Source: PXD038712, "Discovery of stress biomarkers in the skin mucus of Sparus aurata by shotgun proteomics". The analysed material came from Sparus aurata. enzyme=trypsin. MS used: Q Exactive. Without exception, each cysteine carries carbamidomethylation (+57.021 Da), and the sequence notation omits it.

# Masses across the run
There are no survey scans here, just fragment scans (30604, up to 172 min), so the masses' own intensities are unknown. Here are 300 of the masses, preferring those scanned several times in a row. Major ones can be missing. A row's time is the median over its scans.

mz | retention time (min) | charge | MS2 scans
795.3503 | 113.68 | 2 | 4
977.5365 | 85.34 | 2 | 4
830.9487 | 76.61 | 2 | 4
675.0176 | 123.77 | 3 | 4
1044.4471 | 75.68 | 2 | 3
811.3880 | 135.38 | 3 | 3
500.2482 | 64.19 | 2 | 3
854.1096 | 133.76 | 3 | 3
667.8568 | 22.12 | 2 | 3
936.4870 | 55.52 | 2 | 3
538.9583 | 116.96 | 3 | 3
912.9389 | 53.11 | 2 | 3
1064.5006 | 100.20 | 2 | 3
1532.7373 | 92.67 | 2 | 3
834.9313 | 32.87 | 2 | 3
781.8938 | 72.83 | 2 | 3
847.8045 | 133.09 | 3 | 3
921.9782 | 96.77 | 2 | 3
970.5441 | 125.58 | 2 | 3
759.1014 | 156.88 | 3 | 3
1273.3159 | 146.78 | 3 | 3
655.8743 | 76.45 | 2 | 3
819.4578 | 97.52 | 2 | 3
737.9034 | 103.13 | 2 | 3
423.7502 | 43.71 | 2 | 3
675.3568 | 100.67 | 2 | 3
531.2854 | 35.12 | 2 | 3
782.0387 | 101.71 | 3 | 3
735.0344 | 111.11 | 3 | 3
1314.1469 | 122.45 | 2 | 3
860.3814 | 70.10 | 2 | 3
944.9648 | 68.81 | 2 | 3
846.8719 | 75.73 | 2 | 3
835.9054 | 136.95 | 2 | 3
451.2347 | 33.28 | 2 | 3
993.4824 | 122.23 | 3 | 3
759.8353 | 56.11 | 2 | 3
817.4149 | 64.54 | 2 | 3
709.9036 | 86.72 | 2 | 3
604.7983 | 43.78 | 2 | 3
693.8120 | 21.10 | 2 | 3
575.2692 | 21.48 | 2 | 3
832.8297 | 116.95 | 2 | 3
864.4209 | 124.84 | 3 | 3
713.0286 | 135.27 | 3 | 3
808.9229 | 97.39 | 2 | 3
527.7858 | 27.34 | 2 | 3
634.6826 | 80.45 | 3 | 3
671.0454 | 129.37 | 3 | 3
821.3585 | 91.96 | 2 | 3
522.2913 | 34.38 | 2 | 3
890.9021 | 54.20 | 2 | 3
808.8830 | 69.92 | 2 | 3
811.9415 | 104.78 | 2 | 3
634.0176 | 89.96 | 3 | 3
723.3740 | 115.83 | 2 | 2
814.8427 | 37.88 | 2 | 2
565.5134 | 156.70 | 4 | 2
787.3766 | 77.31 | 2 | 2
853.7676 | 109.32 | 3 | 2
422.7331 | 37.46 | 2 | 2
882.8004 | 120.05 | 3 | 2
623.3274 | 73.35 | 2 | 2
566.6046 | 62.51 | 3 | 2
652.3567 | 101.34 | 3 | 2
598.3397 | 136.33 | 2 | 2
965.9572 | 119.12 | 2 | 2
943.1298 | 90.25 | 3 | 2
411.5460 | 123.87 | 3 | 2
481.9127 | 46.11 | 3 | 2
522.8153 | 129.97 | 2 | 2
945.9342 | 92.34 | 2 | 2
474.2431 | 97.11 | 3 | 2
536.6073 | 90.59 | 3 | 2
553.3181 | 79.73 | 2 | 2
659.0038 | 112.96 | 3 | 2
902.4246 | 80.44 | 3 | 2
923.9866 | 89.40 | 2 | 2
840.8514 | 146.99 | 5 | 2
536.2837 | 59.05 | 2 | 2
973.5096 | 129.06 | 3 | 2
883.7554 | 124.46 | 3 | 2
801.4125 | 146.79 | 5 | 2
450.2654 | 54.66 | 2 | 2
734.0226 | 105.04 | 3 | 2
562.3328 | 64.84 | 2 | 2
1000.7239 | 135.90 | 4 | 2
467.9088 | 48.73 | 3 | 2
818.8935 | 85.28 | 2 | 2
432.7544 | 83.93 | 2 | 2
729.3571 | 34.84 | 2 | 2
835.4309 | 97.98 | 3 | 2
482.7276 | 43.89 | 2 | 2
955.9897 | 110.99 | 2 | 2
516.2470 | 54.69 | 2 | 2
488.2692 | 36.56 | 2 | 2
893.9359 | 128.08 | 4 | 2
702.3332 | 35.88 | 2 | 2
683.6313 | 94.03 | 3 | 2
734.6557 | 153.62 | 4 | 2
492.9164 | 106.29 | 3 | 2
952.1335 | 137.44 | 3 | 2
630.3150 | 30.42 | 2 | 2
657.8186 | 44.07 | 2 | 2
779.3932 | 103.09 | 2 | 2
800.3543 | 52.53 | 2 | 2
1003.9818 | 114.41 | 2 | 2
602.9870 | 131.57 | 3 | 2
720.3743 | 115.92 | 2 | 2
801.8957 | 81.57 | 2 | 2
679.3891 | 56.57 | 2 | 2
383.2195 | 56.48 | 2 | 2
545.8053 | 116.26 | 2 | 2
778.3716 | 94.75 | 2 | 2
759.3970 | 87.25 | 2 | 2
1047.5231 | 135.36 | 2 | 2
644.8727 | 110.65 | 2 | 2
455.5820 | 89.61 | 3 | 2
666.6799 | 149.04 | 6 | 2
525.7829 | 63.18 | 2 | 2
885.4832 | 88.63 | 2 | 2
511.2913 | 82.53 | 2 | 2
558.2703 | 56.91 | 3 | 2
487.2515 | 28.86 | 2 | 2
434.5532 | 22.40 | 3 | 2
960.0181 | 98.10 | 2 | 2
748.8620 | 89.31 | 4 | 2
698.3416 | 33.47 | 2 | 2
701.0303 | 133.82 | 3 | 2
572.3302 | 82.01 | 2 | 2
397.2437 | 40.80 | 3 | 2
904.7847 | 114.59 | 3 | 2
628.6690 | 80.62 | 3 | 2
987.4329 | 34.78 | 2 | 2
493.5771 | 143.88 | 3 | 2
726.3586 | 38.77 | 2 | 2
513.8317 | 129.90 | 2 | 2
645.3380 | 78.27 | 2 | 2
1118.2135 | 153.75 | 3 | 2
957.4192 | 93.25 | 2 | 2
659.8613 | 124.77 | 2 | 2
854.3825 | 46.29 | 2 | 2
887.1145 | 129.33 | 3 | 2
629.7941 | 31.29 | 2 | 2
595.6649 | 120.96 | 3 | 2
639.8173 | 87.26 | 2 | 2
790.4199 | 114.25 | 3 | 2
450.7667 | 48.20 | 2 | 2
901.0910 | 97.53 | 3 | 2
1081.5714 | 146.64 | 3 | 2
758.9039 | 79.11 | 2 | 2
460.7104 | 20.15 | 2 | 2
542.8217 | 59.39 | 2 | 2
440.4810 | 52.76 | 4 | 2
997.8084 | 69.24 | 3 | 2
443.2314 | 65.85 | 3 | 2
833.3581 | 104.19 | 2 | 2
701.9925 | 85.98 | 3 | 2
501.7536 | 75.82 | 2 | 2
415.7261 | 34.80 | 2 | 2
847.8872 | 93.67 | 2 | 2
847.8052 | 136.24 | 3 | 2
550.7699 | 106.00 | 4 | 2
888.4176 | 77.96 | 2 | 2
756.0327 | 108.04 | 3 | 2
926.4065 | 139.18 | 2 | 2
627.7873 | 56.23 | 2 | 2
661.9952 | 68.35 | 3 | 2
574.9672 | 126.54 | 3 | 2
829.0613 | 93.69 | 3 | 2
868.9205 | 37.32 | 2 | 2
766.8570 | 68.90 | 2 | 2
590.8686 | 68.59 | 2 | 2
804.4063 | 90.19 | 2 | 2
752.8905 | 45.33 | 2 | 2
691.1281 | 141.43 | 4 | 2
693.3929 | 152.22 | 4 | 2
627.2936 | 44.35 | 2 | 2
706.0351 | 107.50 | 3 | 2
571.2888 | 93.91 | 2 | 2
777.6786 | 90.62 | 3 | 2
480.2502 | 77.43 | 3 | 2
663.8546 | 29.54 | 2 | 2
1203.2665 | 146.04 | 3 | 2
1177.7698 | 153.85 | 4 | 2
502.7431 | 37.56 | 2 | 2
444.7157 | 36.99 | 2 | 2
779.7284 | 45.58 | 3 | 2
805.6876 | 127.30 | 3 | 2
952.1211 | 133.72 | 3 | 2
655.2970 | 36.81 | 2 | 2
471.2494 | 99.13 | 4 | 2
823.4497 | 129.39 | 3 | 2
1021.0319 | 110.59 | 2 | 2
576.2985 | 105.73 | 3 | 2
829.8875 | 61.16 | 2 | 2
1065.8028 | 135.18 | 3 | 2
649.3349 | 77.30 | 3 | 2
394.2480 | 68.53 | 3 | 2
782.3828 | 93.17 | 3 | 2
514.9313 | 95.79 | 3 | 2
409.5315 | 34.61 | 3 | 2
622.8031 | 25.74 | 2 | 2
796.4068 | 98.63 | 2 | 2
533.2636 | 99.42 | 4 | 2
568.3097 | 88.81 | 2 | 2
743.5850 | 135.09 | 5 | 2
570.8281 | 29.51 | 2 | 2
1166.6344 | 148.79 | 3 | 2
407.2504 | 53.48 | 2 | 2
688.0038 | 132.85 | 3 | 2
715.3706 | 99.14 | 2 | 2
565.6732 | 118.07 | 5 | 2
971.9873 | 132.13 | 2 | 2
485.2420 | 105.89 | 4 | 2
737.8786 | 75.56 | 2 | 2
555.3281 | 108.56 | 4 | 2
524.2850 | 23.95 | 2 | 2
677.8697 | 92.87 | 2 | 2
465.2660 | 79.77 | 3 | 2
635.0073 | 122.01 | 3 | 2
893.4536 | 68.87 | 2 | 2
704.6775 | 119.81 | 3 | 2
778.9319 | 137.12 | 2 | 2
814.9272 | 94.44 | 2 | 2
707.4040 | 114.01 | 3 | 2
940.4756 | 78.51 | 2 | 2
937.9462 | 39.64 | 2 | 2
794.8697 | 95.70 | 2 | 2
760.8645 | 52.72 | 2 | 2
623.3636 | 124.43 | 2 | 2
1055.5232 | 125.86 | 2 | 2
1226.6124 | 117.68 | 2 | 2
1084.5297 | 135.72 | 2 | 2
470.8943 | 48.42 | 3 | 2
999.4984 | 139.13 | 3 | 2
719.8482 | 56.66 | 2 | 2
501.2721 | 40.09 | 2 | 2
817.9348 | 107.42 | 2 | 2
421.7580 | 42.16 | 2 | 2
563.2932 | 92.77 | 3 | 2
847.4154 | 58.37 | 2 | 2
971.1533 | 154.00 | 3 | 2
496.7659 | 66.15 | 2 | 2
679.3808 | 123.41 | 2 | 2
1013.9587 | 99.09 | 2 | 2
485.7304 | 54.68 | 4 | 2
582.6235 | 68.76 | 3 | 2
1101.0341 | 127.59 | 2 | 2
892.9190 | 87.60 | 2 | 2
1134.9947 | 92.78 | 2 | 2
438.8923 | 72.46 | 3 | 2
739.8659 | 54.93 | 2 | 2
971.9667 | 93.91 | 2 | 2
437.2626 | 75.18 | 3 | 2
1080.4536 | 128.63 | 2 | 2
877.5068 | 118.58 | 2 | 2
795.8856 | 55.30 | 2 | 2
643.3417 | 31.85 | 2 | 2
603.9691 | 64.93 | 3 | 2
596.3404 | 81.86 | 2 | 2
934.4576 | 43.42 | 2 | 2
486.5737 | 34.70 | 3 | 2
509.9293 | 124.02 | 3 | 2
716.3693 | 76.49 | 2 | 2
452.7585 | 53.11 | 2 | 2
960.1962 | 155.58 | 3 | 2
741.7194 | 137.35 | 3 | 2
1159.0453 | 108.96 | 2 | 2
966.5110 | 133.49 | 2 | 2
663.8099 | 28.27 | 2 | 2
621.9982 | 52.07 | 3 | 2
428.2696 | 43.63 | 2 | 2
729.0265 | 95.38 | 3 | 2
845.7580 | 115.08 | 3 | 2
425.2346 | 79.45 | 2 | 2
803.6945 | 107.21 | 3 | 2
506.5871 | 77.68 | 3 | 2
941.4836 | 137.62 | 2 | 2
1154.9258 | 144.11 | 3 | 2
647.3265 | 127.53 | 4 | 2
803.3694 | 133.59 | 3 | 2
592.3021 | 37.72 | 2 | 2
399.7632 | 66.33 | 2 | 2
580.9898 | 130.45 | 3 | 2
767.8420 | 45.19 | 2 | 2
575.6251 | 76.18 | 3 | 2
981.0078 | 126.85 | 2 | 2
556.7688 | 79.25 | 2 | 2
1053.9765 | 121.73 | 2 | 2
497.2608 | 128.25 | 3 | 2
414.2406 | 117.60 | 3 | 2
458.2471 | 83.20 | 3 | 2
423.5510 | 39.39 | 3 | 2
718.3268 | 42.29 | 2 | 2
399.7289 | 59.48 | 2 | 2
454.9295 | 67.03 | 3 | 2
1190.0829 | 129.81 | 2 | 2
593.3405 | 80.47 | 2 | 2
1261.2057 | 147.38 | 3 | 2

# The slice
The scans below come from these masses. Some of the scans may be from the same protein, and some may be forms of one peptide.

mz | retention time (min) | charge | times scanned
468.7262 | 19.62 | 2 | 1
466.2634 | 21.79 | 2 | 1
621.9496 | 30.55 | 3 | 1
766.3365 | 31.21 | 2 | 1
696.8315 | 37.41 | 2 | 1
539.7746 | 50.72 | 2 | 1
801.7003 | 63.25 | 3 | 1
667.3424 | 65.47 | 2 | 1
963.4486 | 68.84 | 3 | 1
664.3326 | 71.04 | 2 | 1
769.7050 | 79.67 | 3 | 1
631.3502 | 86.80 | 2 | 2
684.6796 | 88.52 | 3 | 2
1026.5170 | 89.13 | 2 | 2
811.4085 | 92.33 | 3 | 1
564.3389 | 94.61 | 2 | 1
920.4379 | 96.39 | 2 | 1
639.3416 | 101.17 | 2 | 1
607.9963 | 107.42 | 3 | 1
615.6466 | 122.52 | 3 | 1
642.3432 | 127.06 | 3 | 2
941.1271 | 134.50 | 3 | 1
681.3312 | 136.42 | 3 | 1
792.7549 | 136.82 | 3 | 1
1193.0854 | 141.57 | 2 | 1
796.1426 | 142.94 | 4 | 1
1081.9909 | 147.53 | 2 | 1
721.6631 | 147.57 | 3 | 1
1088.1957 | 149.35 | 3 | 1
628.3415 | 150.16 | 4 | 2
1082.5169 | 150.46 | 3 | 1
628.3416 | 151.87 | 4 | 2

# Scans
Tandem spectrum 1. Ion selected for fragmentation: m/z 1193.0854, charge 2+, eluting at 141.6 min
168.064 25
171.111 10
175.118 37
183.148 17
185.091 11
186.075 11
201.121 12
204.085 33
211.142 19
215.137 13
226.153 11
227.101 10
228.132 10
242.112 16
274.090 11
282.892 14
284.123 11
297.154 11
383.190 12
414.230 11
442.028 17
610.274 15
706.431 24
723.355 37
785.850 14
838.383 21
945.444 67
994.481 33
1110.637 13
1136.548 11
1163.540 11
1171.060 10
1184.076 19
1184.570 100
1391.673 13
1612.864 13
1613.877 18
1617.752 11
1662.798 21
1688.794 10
Ranking:
* LPIGDVATQYFADRDLFCAGR | high
Peaks accounted for:
  171.111 int(IG)
  175.118 y1
  183.148 a2
  211.142 b2
  383.190 int(PIGD)
  610.274 y5
  723.355 y6
  838.383 y7
  945.444 y16++
  994.481 y8
  1184.076 precursor-H2O++
  1184.570 precursor-NH3++
  1391.673 b13
  1662.798 b15

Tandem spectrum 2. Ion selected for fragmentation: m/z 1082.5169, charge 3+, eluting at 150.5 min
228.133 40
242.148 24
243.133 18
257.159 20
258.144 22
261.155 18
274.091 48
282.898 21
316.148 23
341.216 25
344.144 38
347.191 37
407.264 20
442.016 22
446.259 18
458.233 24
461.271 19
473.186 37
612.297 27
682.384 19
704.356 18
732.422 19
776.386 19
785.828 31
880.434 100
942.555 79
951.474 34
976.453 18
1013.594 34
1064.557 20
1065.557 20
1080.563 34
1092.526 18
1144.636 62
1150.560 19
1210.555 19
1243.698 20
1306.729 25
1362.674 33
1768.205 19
Ranking:
* AGGVEFGYVGFGGGMGGGMANEVMAPITAVTVNK | low
Peaks accounted for:
  261.155 y2
  461.271 y4
  732.422 y7
  942.555 y9
  1013.594 y10
  1144.636 y11
  1243.698 y12

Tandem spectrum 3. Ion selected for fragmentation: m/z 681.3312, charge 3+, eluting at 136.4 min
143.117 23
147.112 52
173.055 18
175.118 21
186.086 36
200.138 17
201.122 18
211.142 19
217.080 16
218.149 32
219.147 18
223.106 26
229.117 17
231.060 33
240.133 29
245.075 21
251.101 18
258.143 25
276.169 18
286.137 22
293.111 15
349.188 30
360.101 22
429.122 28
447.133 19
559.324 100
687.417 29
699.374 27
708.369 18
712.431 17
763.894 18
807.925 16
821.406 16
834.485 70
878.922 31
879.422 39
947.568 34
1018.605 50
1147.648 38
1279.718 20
Ranking:
* DGIDDESYEAIFKPIMAK | very high
Peaks accounted for:
  147.112 y1
  173.055 b2
  200.138 y2-H2O
  201.122 y2-NH3
  211.142 int(PI)
  217.080 int(ES)
  218.149 y2
  223.106 int(SY-CO)
  229.117 int(ID)
  231.060 int(DD)
  245.075 int(DE)
  251.101 int(SY)
  258.143 a3
  276.169 int(FK)
  286.137 b3
  293.111 int(YE)
  349.188 y3
  360.101 int(DDE)
  447.133 int(DDES)
  559.324 y5
  687.417 y6
  699.374 y12++
  763.894 y13++
  821.406 y14++
  834.485 y7
  878.922 y15++
  879.422 y15++ M+1
  947.568 y8
  1018.605 y9
  1147.648 y10

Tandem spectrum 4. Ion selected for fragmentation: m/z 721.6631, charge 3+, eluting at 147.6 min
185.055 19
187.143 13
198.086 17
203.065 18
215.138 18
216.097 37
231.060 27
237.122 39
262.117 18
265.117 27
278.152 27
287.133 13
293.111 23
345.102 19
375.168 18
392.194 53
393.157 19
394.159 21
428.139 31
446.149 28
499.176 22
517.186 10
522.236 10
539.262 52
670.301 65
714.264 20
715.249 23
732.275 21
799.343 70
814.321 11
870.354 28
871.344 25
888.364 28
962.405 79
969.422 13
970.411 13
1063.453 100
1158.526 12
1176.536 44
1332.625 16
Ranking:
* DDNTASGAVGVLTYEMFNMK | very high
Peaks accounted for:
  187.143 int(LT-CO)
  198.086 int(NT-H2O)
  203.065 a2
  215.138 int(LT)
  216.097 int(NT)
  231.060 b2
  237.122 int(TY-CO)
  262.117 int(FN)
  265.117 int(TY)
  278.152 y2
  287.133 int(NTA)
  293.111 int(YE)
  345.102 b3
  375.168 y3-NH3
  392.194 y3
  393.157 int(MFN)
  394.159 int(TYE)
  428.139 b4-H2O
  446.149 b4
  499.176 b5-H2O
  517.186 b5
  522.236 y4-NH3
  539.262 y4
  670.301 y5
  714.264 b8-H2O
  715.249 b8-NH3
  732.275 b8
  799.343 y6
  814.321 b9-NH3
  870.354 b10-H2O
  871.344 b10-NH3
  888.364 b10
  962.405 y7
  969.422 b11-H2O
  970.411 b11-NH3
  1063.453 y8
  1158.526 y9-H2O
  1176.536 y9
  1332.625 y11

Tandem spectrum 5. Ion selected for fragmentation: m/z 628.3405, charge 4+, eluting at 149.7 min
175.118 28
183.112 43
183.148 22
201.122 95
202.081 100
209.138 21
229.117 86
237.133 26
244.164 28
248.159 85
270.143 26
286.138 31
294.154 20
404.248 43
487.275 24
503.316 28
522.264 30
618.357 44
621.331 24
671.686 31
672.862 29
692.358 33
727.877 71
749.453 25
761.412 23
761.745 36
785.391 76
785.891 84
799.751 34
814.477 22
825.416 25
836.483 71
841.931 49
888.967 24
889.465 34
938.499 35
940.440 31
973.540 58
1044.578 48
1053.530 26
Ranking:
* IDLGVHVDGFISNVAHSFVVGVTK | very high
Peaks accounted for:
  201.122 a2
  202.081 int(SN)
  209.138 int(VH-CO)
  229.117 b2
  237.133 int(VH)
  248.159 y2
  286.138 int(DLG)
  294.154 int(GVH)
  404.248 y4
  487.275 y9++
  503.316 y5
  671.686 y19+++
  672.862 y13++
  749.453 y7
  761.412 y22+++
  761.745 y22+++ M+1
  799.751 y23+++
  836.483 y8
  888.967 y17++
  889.465 y17++ M+1
  938.499 y18++
  973.540 y9
  1044.578 y10
  1053.530 b10

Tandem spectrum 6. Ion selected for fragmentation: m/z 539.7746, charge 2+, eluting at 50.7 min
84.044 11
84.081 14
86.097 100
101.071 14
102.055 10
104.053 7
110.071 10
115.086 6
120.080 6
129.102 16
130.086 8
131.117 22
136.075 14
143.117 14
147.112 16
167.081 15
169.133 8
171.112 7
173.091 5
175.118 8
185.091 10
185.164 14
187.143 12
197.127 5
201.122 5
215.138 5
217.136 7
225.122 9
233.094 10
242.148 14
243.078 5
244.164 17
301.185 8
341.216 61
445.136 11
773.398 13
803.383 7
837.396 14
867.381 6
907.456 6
Ranking:
* LQSEIDM(ox)VK | high
Peaks accounted for:
  84.044 immonium E-H2O
  84.081 immonium K-NH3
  86.097 immonium L/I
  101.071 immonium Q
  102.055 immonium E
  104.053 immonium M
  129.102 y1-H2O
  130.086 y1-NH3
  147.112 y1
  225.122 b2-NH3
  242.148 b2
  301.185 a3
  773.398 y7-CH4SO
  837.396 y7

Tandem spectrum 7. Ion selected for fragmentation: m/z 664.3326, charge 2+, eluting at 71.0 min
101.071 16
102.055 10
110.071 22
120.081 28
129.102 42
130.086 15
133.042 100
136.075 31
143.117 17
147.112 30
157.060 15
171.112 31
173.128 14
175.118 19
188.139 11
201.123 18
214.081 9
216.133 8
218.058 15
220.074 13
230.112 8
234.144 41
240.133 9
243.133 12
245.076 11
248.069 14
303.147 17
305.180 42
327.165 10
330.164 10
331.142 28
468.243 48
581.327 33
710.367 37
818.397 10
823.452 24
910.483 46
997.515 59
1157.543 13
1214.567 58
Ranking:
* IGCSSLELYASK | very high
Peaks accounted for:
  102.055 immonium E
  129.102 y1-H2O
  130.086 y1-NH3
  133.042 immonium C(cam)
  136.075 immonium Y
  143.117 a2
  147.112 y1
  171.112 b2
  173.128 int(SL-CO)
  201.123 int(SL)
  216.133 y2-H2O
  218.058 int(GC)
  220.074 int(CS-CO)
  234.144 y2
  243.133 int(LE)
  248.069 int(CS)
  303.147 a3
  305.180 y3
  330.164 int(SLE)
  331.142 b3
  468.243 y4
  581.327 y5
  710.367 y6
  823.452 y7
  910.483 y8
  997.515 y9
  1157.543 y10
  1214.567 y11

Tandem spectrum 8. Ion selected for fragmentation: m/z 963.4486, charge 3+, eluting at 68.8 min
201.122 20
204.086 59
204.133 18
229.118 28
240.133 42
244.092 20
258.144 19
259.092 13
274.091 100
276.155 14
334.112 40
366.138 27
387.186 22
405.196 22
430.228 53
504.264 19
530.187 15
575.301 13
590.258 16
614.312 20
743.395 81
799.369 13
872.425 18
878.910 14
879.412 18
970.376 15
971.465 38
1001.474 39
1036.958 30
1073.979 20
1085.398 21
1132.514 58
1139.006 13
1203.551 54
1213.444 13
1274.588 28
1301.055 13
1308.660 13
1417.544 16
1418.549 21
Ranking:
* VEEKQEEVKEEEQAAMEEPAAVEEK | very high
Peaks accounted for:
  201.122 a2
  229.118 b2
  240.133 int(PAA)
  258.144 y2-H2O
  259.092 int(EE)
  276.155 y2
  387.186 y3-H2O
  405.196 y3
  504.264 y4
  575.301 y5
  614.312 b5
  743.395 y7
  799.369 b13-NH3++
  872.425 y8
  878.910 b15++
  879.412 b15++ M+1
  971.465 b8
  1001.474 y9
  1132.514 y10
  1203.551 y11
  1274.588 y12
Probably mixed in: QDYTGFQDGCYCPEGK, charge 2, m/z 962.88; its peaks: y2 204.133, b2 244.092, y4 430.228, y5 590.258, y8 970.376, y9 1085.398, y12 1417.544

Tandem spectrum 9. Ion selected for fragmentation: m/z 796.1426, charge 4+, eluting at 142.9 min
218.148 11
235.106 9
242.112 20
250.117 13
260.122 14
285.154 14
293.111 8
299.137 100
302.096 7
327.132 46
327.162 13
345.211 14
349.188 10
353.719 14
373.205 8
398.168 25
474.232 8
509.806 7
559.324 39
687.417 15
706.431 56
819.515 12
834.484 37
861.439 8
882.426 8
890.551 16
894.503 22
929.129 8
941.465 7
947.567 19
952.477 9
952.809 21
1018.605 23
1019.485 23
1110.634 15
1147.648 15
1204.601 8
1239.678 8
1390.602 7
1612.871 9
Against scan 3, this peptide measures about 1139.57 Da heavier. Shared peaks include that scan's y2, y3, y5, y6, y7, y8, y9 and y10.
Ranking:
* YYAVNYPLRDGIDDESYEAIFKPIMAK | high
Peaks accounted for:
  218.148 y2
  235.106 int(YA)
  285.154 int(AVN)
  293.111 int(YE)
  299.137 a2
  327.132 b2
  349.188 y3
  398.168 b3
  474.232 int(VNYP)
  509.806 y9++
  559.324 y5
  687.417 y6
  834.484 y7
  947.567 y8
  952.477 y25+++
  952.809 y25+++ M+1
  1018.605 y9
  1147.648 y10
  1204.601 y21++

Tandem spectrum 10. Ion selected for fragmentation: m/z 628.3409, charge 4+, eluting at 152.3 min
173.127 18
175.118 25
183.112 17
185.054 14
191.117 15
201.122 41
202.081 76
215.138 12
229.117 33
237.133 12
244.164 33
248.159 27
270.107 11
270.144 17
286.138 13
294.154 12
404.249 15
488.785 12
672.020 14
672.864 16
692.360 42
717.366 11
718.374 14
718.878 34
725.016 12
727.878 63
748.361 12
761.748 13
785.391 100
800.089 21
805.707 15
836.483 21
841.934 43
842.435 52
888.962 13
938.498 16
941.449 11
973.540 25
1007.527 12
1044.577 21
The same precursor as scan 5, but 3 min later. Recurring here: that scan's y2, y4, y8, y9, y10, y13++, y17++ and y18++.
Ranking:
* IDLGVHVDGFISNVAHSFVVGVTK | high
Peaks accounted for:
  201.122 a2
  229.117 b2
  248.159 y2
  286.138 int(DLG)
  294.154 int(GVH)
  404.249 y4
  672.864 y13++
  836.483 y8
  888.962 y17++
  938.498 y18++
  973.540 y9
  1044.577 y10

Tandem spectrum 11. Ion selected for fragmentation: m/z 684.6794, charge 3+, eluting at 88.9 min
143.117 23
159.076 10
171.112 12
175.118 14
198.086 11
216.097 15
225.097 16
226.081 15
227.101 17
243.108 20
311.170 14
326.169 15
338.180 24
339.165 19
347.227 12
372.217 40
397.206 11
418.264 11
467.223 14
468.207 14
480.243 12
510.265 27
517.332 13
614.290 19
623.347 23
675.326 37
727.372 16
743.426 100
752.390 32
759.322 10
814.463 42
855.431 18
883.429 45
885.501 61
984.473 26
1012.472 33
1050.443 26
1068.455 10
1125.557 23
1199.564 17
Ranking:
* ASSSSGGGVSFGSVAAPEVATVK | high
Peaks accounted for:
  159.076 b2
  326.169 int(PEV)
  347.227 y3
  372.217 y7++
  397.206 int(APEV)
  418.264 y4
  517.332 y5
  743.426 y7
  759.322 b10-H2O
  814.463 y8
  885.501 y9
  1050.443 b13-H2O
  1068.455 b13

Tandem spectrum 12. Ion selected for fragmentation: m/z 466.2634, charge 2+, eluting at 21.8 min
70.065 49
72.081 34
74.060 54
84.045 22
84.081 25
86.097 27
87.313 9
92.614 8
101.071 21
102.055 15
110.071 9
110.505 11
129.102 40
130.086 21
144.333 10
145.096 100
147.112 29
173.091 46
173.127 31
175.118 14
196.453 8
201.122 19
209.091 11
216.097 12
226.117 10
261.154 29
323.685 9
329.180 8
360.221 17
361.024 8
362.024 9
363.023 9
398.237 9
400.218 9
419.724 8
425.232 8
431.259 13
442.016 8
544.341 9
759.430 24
Ranking:
* TATNLAVNK | very high
Peaks accounted for:
  72.081 immonium V
  74.060 a1
  84.081 immonium K-NH3
  86.097 immonium L/I
  129.102 y1-H2O
  130.086 y1-NH3
  145.096 a2
  147.112 y1
  173.091 b2
  216.097 int(TN)
  261.154 y2
  329.180 int(TNL)
  360.221 y3
  398.237 int(NLAV)
  400.218 int(ATNL)
  431.259 y4
  544.341 y5
  759.430 y7

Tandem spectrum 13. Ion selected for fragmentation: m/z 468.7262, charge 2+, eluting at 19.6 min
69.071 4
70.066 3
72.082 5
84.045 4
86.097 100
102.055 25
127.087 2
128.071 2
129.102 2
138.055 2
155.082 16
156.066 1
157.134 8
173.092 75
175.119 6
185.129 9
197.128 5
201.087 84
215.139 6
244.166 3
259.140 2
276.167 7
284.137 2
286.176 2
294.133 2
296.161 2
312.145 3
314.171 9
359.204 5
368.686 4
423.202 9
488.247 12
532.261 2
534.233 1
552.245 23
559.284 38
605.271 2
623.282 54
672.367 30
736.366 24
Ranking:
* AEIAEM(ox)TR | very high
Peaks accounted for:
  84.045 immonium E-H2O
  86.097 immonium L/I
  102.055 immonium E
  157.134 int(IA-CO)
  173.092 a2
  175.119 y1
  185.129 int(IA)
  201.087 b2
  259.140 y2-NH3
  276.167 y2
  286.176 a3
  296.161 b3-H2O
  312.145 y5++
  314.171 b3
  359.204 y3-CH4SO
  368.686 y6++
  423.202 y3
  488.247 y4-CH4SO
  534.233 y4-H2O
  552.245 y4
  559.284 y5-CH4SO
  605.271 y5-H2O
  623.282 y5
  672.367 y6-CH4SO
  736.366 y6

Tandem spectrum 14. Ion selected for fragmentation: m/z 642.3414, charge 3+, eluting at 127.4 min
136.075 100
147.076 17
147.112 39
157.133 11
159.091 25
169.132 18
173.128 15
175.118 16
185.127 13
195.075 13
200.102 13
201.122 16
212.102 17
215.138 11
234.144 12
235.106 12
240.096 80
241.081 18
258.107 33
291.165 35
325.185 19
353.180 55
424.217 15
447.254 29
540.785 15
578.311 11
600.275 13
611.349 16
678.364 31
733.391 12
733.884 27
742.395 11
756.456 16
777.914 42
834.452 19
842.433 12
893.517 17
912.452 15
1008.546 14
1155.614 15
Ranking:
* EQLAQSLFDHIPVGVGSK | very high
Peaks accounted for:
  147.112 y1
  157.133 int(LA-CO)
  173.128 int(SL-CO)
  185.127 int(LA)
  200.102 int(AQ)
  201.122 int(SL)
  234.144 y2
  240.096 b2-H2O
  241.081 b2-NH3
  258.107 b2
  291.165 y3
  353.180 b3-H2O
  424.217 b4-H2O
  447.254 y5
  578.311 y11++
  678.364 y13++
  733.391 y14-H2O++
  733.884 y14-NH3++
  742.395 y14++
  756.456 y8
  777.914 y15++
  834.452 y16++
  893.517 y9
  1008.546 y10
  1155.614 y11

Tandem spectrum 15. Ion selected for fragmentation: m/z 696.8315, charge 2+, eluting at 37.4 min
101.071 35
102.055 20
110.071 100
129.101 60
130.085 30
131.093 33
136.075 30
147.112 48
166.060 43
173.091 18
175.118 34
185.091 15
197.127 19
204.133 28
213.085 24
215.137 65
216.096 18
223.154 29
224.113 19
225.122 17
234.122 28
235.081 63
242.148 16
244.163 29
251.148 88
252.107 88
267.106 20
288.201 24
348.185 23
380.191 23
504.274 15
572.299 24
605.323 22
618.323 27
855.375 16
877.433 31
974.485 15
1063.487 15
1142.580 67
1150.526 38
Ranking:
* ELSGENSATSELR | very high
Peaks accounted for:
  102.055 a1
  175.118 y1
  215.137 a2
  225.122 b2-H2O
  288.201 y2
  504.274 y4
  605.323 y5
  877.433 y8
  1063.487 y10
  1150.526 y11

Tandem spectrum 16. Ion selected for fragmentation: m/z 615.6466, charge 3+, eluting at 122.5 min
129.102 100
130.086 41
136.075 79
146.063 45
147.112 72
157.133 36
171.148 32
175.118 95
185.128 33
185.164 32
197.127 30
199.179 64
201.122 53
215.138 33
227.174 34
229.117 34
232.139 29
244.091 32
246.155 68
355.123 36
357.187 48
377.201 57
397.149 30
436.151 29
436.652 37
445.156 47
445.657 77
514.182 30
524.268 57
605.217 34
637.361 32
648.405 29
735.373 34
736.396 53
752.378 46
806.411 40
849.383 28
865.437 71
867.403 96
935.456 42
Ranking:
* VVEHSIAEIDDLFTEK | very high
Peaks accounted for:
  129.102 y1-H2O
  130.086 y1-NH3
  147.112 y1
  171.148 a2
  377.201 y3
  524.268 y4
  736.396 b7
  752.378 y6
  865.437 b8
  867.403 y7

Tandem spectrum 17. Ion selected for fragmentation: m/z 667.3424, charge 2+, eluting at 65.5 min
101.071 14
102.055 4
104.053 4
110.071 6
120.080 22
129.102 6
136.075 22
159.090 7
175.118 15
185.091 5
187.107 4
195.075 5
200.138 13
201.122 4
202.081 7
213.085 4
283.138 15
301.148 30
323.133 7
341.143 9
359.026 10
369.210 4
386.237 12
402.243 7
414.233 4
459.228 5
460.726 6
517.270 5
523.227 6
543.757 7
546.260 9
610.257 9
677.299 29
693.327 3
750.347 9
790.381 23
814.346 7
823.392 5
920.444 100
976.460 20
Ranking:
* VSNIPSTMSLER | high
Peaks accounted for:
  102.055 immonium E
  104.053 immonium M
  175.118 y1
  187.107 b2
  283.138 b3-H2O
  301.148 b3
  386.237 a4
  414.233 b4
  460.726 y8++
  517.270 y9++
  823.392 y7
  920.444 y8
Probably mixed in: ETQWICDQVR, charge 2, m/z 667.81; its peaks: y3 402.243, y5 677.299, y6 790.381, y7 976.460

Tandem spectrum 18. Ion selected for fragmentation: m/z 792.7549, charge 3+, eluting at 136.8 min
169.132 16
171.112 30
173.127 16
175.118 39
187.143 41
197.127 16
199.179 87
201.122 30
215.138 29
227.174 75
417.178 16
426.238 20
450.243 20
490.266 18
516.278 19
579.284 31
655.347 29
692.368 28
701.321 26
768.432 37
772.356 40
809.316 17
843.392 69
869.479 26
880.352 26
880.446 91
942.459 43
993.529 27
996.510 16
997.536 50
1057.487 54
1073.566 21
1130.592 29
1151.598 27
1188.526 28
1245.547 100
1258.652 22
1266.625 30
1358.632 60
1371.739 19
Ranking:
* RLEQQLTQIDGTLSTIEFQR | very high
Peaks accounted for:
  175.118 y1
  426.238 b7-H2O++
  450.243 y3
  490.266 b8-H2O++
  579.284 y4
  655.347 b5
  692.368 y5
  768.432 b6
  869.479 b7
  880.446 y7
  993.529 y8
  997.536 b8
  1151.598 y10
  1266.625 y11

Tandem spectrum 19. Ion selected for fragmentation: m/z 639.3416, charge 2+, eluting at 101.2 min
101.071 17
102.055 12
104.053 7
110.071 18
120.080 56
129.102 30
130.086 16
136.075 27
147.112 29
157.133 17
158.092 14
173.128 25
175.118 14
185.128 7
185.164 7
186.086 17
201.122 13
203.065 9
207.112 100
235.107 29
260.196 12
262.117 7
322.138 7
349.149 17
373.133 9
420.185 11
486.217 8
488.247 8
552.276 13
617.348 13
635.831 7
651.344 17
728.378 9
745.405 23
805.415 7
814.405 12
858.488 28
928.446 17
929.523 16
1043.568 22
Ranking:
* SFNALQDEILK | very high
Peaks accounted for:
  101.071 immonium Q
  102.055 immonium E
  120.080 immonium F
  129.102 y1-H2O
  130.086 y1-NH3
  147.112 y1
  157.133 int(AL-CO)
  158.092 int(NA-CO)
  185.128 int(AL)
  186.086 int(NA)
  207.112 a2
  235.107 b2
  260.196 y2
  262.117 int(FN)
  349.149 b3
  373.133 int(QDE)
  420.185 b4
  486.217 int(LQDE)
  617.348 y5
  728.378 y6-NH3
  745.405 y6
  858.488 y7
  929.523 y8
  1043.568 y9

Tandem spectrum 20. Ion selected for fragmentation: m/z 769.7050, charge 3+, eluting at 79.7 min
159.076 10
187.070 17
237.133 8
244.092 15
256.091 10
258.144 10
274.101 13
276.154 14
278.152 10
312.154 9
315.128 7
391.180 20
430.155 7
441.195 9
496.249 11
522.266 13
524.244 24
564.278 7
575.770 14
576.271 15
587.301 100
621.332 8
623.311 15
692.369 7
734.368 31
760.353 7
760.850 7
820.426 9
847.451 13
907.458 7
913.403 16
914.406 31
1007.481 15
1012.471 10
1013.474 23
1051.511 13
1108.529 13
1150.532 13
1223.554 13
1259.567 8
Ranking:
* QSYAVR(cit)SSYGGVGSSGAAVGGGGFK | low
* Q(deam)SYAVRSSYGGVGSSGAAVGGGGFK | very low
* QSYAVRSSYGGVGSSGAAVGGGGFK with an M+1 precursor | very low
Fragments explained for the first candidate:
  522.266 y6
  621.332 y7
  692.369 y8
  820.426 y10
  907.458 y11
  1051.511 y13

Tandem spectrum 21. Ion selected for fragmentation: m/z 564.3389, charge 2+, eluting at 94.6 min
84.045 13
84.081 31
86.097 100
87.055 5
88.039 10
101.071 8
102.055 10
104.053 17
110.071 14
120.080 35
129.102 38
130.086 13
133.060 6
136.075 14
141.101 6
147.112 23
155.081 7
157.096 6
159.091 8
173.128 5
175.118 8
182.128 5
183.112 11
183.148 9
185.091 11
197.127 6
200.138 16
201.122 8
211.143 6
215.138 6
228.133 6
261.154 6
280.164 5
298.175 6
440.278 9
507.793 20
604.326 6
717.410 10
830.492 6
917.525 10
Ranking:
* IPSIIETLNK | very high
Peaks accounted for:
  84.045 immonium E-H2O
  84.081 immonium K-NH3
  86.097 immonium L/I
  87.055 immonium N
  102.055 immonium E
  129.102 y1-H2O
  130.086 y1-NH3
  147.112 y1
  157.096 int(PS-CO)
  173.128 int(SI-CO)
  183.112 int(SI-H2O)
  183.148 a2
  185.091 int(PS)
  197.127 int(TL-H2O)
  200.138 int(LN-CO)
  201.122 int(SI)
  211.143 b2
  215.138 int(TL)
  228.133 int(LN)
  261.154 y2
  280.164 b3-H2O
  298.175 b3
  507.793 y9++
  604.326 y5
  717.410 y6
  830.492 y7
  917.525 y8

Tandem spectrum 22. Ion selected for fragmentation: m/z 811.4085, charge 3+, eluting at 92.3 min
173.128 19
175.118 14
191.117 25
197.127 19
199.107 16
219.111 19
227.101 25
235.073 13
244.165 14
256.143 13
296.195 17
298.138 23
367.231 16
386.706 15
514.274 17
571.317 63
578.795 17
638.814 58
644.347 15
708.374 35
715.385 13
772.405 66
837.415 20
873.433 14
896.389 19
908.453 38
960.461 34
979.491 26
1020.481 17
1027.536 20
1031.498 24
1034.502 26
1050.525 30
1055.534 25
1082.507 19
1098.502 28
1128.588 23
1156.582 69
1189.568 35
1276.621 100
Ranking:
* EAGLFCDITLRTNGQPYLAHR | low
Peaks accounted for:
  175.118 y1
  578.795 y10++
  638.814 b11++
  960.461 b17-NH3++
  1031.498 y17++
  1055.534 y9
  1156.582 y10
  1276.621 b11

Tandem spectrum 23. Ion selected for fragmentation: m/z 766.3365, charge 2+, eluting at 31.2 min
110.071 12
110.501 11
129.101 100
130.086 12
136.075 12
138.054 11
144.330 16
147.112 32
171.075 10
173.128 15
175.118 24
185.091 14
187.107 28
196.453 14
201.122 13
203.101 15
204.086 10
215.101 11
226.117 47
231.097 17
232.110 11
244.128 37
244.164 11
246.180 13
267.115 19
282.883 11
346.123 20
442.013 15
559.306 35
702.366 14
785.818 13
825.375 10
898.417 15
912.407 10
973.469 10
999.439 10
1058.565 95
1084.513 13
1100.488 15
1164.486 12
Ranking: no reliable match

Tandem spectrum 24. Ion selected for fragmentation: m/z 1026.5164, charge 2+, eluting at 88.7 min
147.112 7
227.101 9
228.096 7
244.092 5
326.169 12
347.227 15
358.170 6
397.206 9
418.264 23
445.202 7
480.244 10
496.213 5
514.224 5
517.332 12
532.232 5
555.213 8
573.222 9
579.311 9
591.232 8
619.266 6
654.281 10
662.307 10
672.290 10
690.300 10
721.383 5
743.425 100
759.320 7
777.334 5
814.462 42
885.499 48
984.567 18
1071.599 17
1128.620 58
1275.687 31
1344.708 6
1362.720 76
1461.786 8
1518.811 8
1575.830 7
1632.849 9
Same neutral mass as scan 11, at another charge and at about the same time. The peaks in common include that scan's y3, y4, y5, y7, y8 and y9.
Ranking:
* ASSSSGGGVSFGSVAAPEVATVK | very high
Peaks accounted for:
  147.112 y1
  227.101 int(PE)
  228.096 b3-H2O
  326.169 int(PEV)
  347.227 y3
  397.206 int(APEV)
  418.264 y4
  517.332 y5
  573.222 b8-H2O
  591.232 b8
  662.307 a9
  672.290 b9-H2O
  690.300 b9
  743.425 y7
  759.320 b10-H2O
  777.334 b10
  814.462 y8
  885.499 y9
  984.567 y10
  1071.599 y11
  1128.620 y12
  1275.687 y13
  1344.708 y14-H2O
  1362.720 y14
  1461.786 y15
  1518.811 y16
  1575.830 y17
  1632.849 y18

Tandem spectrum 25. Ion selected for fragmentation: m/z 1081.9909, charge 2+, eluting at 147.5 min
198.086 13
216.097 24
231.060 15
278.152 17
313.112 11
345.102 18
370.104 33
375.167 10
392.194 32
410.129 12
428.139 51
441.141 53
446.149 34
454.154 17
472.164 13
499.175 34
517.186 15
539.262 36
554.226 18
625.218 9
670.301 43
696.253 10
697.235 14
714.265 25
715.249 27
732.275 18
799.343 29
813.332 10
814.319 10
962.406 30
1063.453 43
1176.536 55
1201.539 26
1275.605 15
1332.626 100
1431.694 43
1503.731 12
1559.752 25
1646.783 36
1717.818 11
The same neutral mass as scan 4, at another charge and at about the same time. The peaks in common include that scan's y3, y4, y5, y6, y7, y8, y9 and y11.
Ranking:
* DDNTASGAVGVLTYEMFNMK | very high
Peaks accounted for:
  198.086 int(NT-H2O)
  216.097 int(NT)
  231.060 b2
  278.152 y2
  345.102 b3
  375.167 y3-NH3
  392.194 y3
  428.139 b4-H2O
  446.149 b4
  499.175 b5-H2O
  517.186 b5
  539.262 y4
  670.301 y5
  714.265 b8-H2O
  715.249 b8-NH3
  732.275 b8
  799.343 y6
  813.332 b9-H2O
  814.319 b9-NH3
  962.406 y7
  1063.453 y8
  1176.536 y9
  1275.605 y10
  1332.626 y11
  1431.694 y12
  1559.752 y14
  1646.783 y15
  1717.818 y16

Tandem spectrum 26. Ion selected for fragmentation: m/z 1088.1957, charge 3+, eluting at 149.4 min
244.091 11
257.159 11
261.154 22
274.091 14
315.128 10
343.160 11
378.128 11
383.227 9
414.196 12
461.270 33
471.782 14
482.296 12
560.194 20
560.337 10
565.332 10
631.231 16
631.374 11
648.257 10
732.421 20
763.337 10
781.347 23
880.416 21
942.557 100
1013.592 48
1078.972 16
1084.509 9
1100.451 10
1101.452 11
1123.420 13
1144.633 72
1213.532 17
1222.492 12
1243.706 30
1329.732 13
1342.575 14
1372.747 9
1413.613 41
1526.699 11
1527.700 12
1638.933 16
Ranking:
* AGGVEFGYVGFGGGMGGGM(ox)ANEVMAPITAVTVNK with an M+1 precursor | low
* AGGVEFGYVGFGGGM(ox)GGGMANEVMAPITAVTVNK with an M+1 precursor | low
The fragments leave the site open.
Fragments explained for the first candidate:
  244.091 int(NE)
  261.154 y2
  315.128 int(ANE)
  343.160 int(NEV)
  383.227 int(APIT)
  414.196 b5
  461.270 y4
  471.782 y9++
  482.296 int(PITAV)
  560.337 y5
  631.374 y6
  732.421 y7
  763.337 b8-H2O
  781.347 b8
  880.416 b9
  942.557 y9
  1013.592 y10
  1084.509 b11
  1144.633 y11
  1243.706 y12
  1372.747 y13

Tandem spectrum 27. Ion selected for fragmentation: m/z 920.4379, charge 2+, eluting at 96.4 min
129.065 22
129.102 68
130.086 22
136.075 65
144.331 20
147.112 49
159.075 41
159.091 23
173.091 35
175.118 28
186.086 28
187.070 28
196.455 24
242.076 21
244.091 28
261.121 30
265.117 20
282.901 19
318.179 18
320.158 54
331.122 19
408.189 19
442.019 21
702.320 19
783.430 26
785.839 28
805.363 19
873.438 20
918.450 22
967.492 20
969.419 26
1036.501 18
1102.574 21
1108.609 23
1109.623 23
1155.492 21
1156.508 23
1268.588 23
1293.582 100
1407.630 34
Ranking:
* TAFINPCYLQAEQER | very high
Peaks accounted for:
  136.075 immonium Y
  173.091 b2
  175.118 y1
  320.158 b3
  873.438 y7
  1036.501 y8
  1293.582 y10
  1407.630 y11

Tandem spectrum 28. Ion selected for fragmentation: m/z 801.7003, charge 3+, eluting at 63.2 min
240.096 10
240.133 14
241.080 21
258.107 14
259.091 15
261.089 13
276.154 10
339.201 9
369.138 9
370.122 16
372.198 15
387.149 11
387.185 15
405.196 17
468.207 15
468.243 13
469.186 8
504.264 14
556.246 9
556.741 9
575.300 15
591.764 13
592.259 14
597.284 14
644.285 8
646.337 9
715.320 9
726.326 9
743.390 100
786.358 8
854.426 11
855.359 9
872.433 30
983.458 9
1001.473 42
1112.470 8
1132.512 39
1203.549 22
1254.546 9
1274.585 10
Compared with scan 8, this peptide measures about 485.24 Da lighter. Recurring here: that scan's y4, y5, y7, y8, y9, y10, y11 and y12.
Ranking:
* QEEVKEEEQAAMEEPAAVEEK | very high
Peaks accounted for:
  240.096 b2-H2O
  240.133 int(PAA)
  241.080 b2-NH3
  258.107 b2
  259.091 int(EE)
  261.089 int(ME)
  276.154 y2
  339.201 int(PAAV)
  369.138 b3-H2O
  370.122 b3-NH3
  372.198 y7++
  387.149 b3
  387.185 y3-H2O
  405.196 y3
  468.207 b4-H2O
  468.243 int(PAAVE)
  469.186 b4-NH3
  504.264 y4
  556.246 b9-H2O++
  556.741 b9-NH3++
  575.300 y5
  591.764 b10-H2O++
  592.259 b10-NH3++
  597.284 b5-NH3
  646.337 y6
  726.326 b6-NH3
  743.390 y7
  854.426 y8-H2O
  872.433 y8
  983.458 y9-H2O
  1001.473 y9
  1112.470 b9-NH3
  1132.512 y10
  1203.549 y11
  1254.546 b11-NH3
  1274.585 y12

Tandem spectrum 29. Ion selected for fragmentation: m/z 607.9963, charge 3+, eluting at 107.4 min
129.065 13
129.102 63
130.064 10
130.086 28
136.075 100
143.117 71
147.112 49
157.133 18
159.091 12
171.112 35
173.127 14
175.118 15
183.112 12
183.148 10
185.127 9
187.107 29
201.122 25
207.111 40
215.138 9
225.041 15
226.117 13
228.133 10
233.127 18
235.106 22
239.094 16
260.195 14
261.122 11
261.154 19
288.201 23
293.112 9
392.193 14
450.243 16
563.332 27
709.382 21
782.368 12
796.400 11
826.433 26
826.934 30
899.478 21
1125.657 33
Ranking:
* AVSFYEPQLREEILK | high
Peaks accounted for:
  129.102 y1-H2O
  130.086 y1-NH3
  136.075 immonium Y
  143.117 a2
  147.112 y1
  171.112 b2
  187.107 int(VS)
  207.111 int(SF-CO)
  226.117 int(PQ)
  235.106 int(SF)
  260.195 y2
  293.112 int(YE)
  563.332 y9++
  709.382 y11++
  826.433 y13++
  826.934 y13++ M+1
  1125.657 y9

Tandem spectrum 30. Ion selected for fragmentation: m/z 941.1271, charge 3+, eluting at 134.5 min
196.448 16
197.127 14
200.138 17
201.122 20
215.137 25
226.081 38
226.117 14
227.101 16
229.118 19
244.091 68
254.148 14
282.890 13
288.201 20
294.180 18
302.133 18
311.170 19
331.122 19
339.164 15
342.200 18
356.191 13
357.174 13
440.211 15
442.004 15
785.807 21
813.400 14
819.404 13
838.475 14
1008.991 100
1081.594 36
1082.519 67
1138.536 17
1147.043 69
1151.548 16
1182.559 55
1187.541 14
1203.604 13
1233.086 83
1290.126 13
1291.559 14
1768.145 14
Ranking:
* ENITAEFPEEIRELSGENSATSELR | high
Peaks accounted for:
  197.127 int(IT-H2O)
  201.122 int(LS)
  215.137 int(IT)
  226.081 b2-H2O
  227.101 int(PE)
  244.091 b2
  288.201 y2
  302.133 int(TAE)
  331.122 int(ENS)
  339.164 b3-H2O
  357.174 b3
  440.211 b4-H2O
  1008.991 y18++
  1082.519 y19++
  1138.536 y20-NH3++
  1147.043 y20++
  1182.559 y21++
  1233.086 y22++

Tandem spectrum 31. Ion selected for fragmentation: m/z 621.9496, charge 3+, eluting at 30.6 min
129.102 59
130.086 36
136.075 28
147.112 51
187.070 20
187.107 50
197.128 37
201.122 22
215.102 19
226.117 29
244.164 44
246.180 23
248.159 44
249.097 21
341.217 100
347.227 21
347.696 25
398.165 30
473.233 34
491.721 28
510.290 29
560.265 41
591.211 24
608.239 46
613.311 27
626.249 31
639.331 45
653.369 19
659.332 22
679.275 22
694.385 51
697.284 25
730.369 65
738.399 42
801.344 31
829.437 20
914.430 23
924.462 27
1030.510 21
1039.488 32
Ranking:
* QHSDASAQDGEVEYVTK | very high
Peaks accounted for:
  129.102 y1-H2O
  130.086 y1-NH3
  136.075 immonium Y
  147.112 y1
  248.159 y2
  249.097 b2-NH3
  347.227 y3
  510.290 y4
  608.239 b6-H2O
  626.249 b6
  639.331 y5
  679.275 b7-H2O
  697.284 b7
  738.399 y6
  924.462 y8
  1039.488 y9

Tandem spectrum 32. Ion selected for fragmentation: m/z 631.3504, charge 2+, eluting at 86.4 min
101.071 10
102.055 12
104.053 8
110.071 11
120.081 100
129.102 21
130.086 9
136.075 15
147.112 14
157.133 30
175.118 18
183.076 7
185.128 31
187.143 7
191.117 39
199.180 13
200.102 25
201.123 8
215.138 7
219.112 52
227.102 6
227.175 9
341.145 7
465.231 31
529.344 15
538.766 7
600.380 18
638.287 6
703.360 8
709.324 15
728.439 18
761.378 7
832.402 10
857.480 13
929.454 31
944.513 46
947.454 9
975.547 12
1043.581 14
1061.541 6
Ranking:
* AFVSEQAGALLR | very high
Peaks accounted for:
  101.071 immonium Q
  102.055 immonium E
  120.081 immonium F
  157.133 int(AL-CO)
  175.118 y1
  185.128 int(AL)
  191.117 a2
  199.180 int(LL-CO)
  200.102 int(QA)
  219.112 b2
  227.175 int(LL)
  529.344 y5
  600.380 y6
  728.439 y7
  857.480 y8
  944.513 y9
  1043.581 y10

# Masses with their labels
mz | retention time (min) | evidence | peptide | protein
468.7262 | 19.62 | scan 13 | AEIAEM(ox)TR | Keratin, type II cytoskeletal 8-like (A0A671XHD7) (or a close relative)
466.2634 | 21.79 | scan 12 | TATNLAVNK | CCT7
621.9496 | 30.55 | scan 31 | QHSDASAQDGEVEYVTK | si:dkey-250d21.1
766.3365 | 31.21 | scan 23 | no label | -
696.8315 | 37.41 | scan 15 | ELSGENSATSELR | si:dkey-250d21.1
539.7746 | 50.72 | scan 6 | LQSEIDM(ox)VK | Keratin, type II cytoskeletal 8-like (A0A671XHD7) (or a close relative)
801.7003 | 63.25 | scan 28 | QEEVKEEEQAAMEEPAAVEEK | Keratin, type II cytoskeletal 8-like (A0A671XHD7) (or a close relative)
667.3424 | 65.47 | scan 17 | VSNIPSTMSLER | nmi
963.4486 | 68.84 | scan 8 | VEEKQEEVKEEEQAAMEEPAAVEEK | Keratin, type II cytoskeletal 8-like (A0A671XHD7) (or a close relative)
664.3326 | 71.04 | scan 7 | IGCSSLELYASK | Mucin-2-like (A0A671WQB2)
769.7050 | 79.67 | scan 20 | QSYAVR(cit)SSYGGVGSSGAAVGGGGFK (only a guess) | Keratin, type II cytoskeletal 8-like (A0A671XHD7) (or a close relative), if the peptide is right
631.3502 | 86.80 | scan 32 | AFVSEQAGALLR | si:dkey-250d21.1
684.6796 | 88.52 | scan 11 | ASSSSGGGVSFGSVAAPEVATVK | Keratin, type II cytoskeletal 8-like (A0A671XHD7) (or a close relative)
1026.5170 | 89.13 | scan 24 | ASSSSGGGVSFGSVAAPEVATVK | Keratin, type II cytoskeletal 8-like (A0A671XHD7) (or a close relative)
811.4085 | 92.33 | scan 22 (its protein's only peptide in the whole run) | EAGLFCDITLRTNGQPYLAHR (uncertain) | si:dkey-229b18.3, if the peptide is right (rests on one peptide)
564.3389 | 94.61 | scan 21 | IPSIIETLNK | si:dkey-250d21.1
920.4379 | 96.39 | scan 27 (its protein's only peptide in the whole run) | TAFINPCYLQAEQER | MRPL44 (rests on one peptide)
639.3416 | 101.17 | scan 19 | SFNALQDEILK | nmi
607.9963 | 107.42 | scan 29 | AVSFYEPQLREEILK | si:dkey-250d21.1
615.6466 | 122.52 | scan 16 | VVEHSIAEIDDLFTEK | si:dkey-250d21.1
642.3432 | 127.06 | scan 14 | EQLAQSLFDHIPVGVGSK | RTCB
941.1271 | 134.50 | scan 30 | ENITAEFPEEIRELSGENSATSELR | si:dkey-250d21.1
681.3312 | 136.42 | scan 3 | DGIDDESYEAIFKPIMAK | HDAC1
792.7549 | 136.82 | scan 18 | RLEQQLTQIDGTLSTIEFQR | chmp4c
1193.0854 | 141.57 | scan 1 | LPIGDVATQYFADRDLFCAGR | CCT7
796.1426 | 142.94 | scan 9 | YYAVNYPLRDGIDDESYEAIFKPIMAK | HDAC1
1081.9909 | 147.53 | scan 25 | DDNTASGAVGVLTYEMFNMK | Bryoporin-like (A0A671XID9)
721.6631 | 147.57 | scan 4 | DDNTASGAVGVLTYEMFNMK | Bryoporin-like (A0A671XID9)
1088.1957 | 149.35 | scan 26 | AGGVEFGYVGFGGGMGGGM(ox)ANEVMAPITAVTVNK with an M+1 precursor (site uncertain) | Keratin, type II cytoskeletal 8-like (A0A671XHD7) (or a close relative)
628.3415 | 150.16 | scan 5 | IDLGVHVDGFISNVAHSFVVGVTK | pa2g4b
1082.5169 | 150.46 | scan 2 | AGGVEFGYVGFGGGMGGGMANEVMAPITAVTVNK (uncertain) | Keratin, type II cytoskeletal 8-like (A0A671XHD7) (or a close relative), if the peptide is right
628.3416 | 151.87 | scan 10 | IDLGVHVDGFISNVAHSFVVGVTK | pa2g4b

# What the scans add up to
- Scans 1 and 12: 2 peptides of T-complex protein 1 subunit eta (CCT7, A0A671TU70). These scans cover residues 147-155 and 313-333 of its 574 residues.
- Scans 3 and 9: 2 peptides of Histone deacetylase 1 (HDAC1, A0A671WHX6). These scans cover residues 222-248 of its 490 residues.
- Scans 6, 8, 11, 13, 24, 26 and 28: 6 peptides of Keratin, type II cytoskeletal 8-like (LOC115583920, A0A671XHD7). These scans cover residues 106-139, 374-381, 386-394, 510-532 and 574-598 of its 613 residues. Scans 2 and 20 may belong here too.
- Scans 15, 16, 21, 29, 30, 31 and 32: 7 peptides of Uncharacterized LOC115594137 (si:dkey-250d21.1, A0A671VPK0). These scans cover residues 121-145, 789-805, 1032-1043, 1703-1712, 1982-1996 and 2311-2326 of its 2448 residues.
- Scans 17 and 19: 2 peptides of N-myc-interactor-like (nmi, A0A671VCG4). These scans cover residues 83-93 and 229-240 of its 373 residues.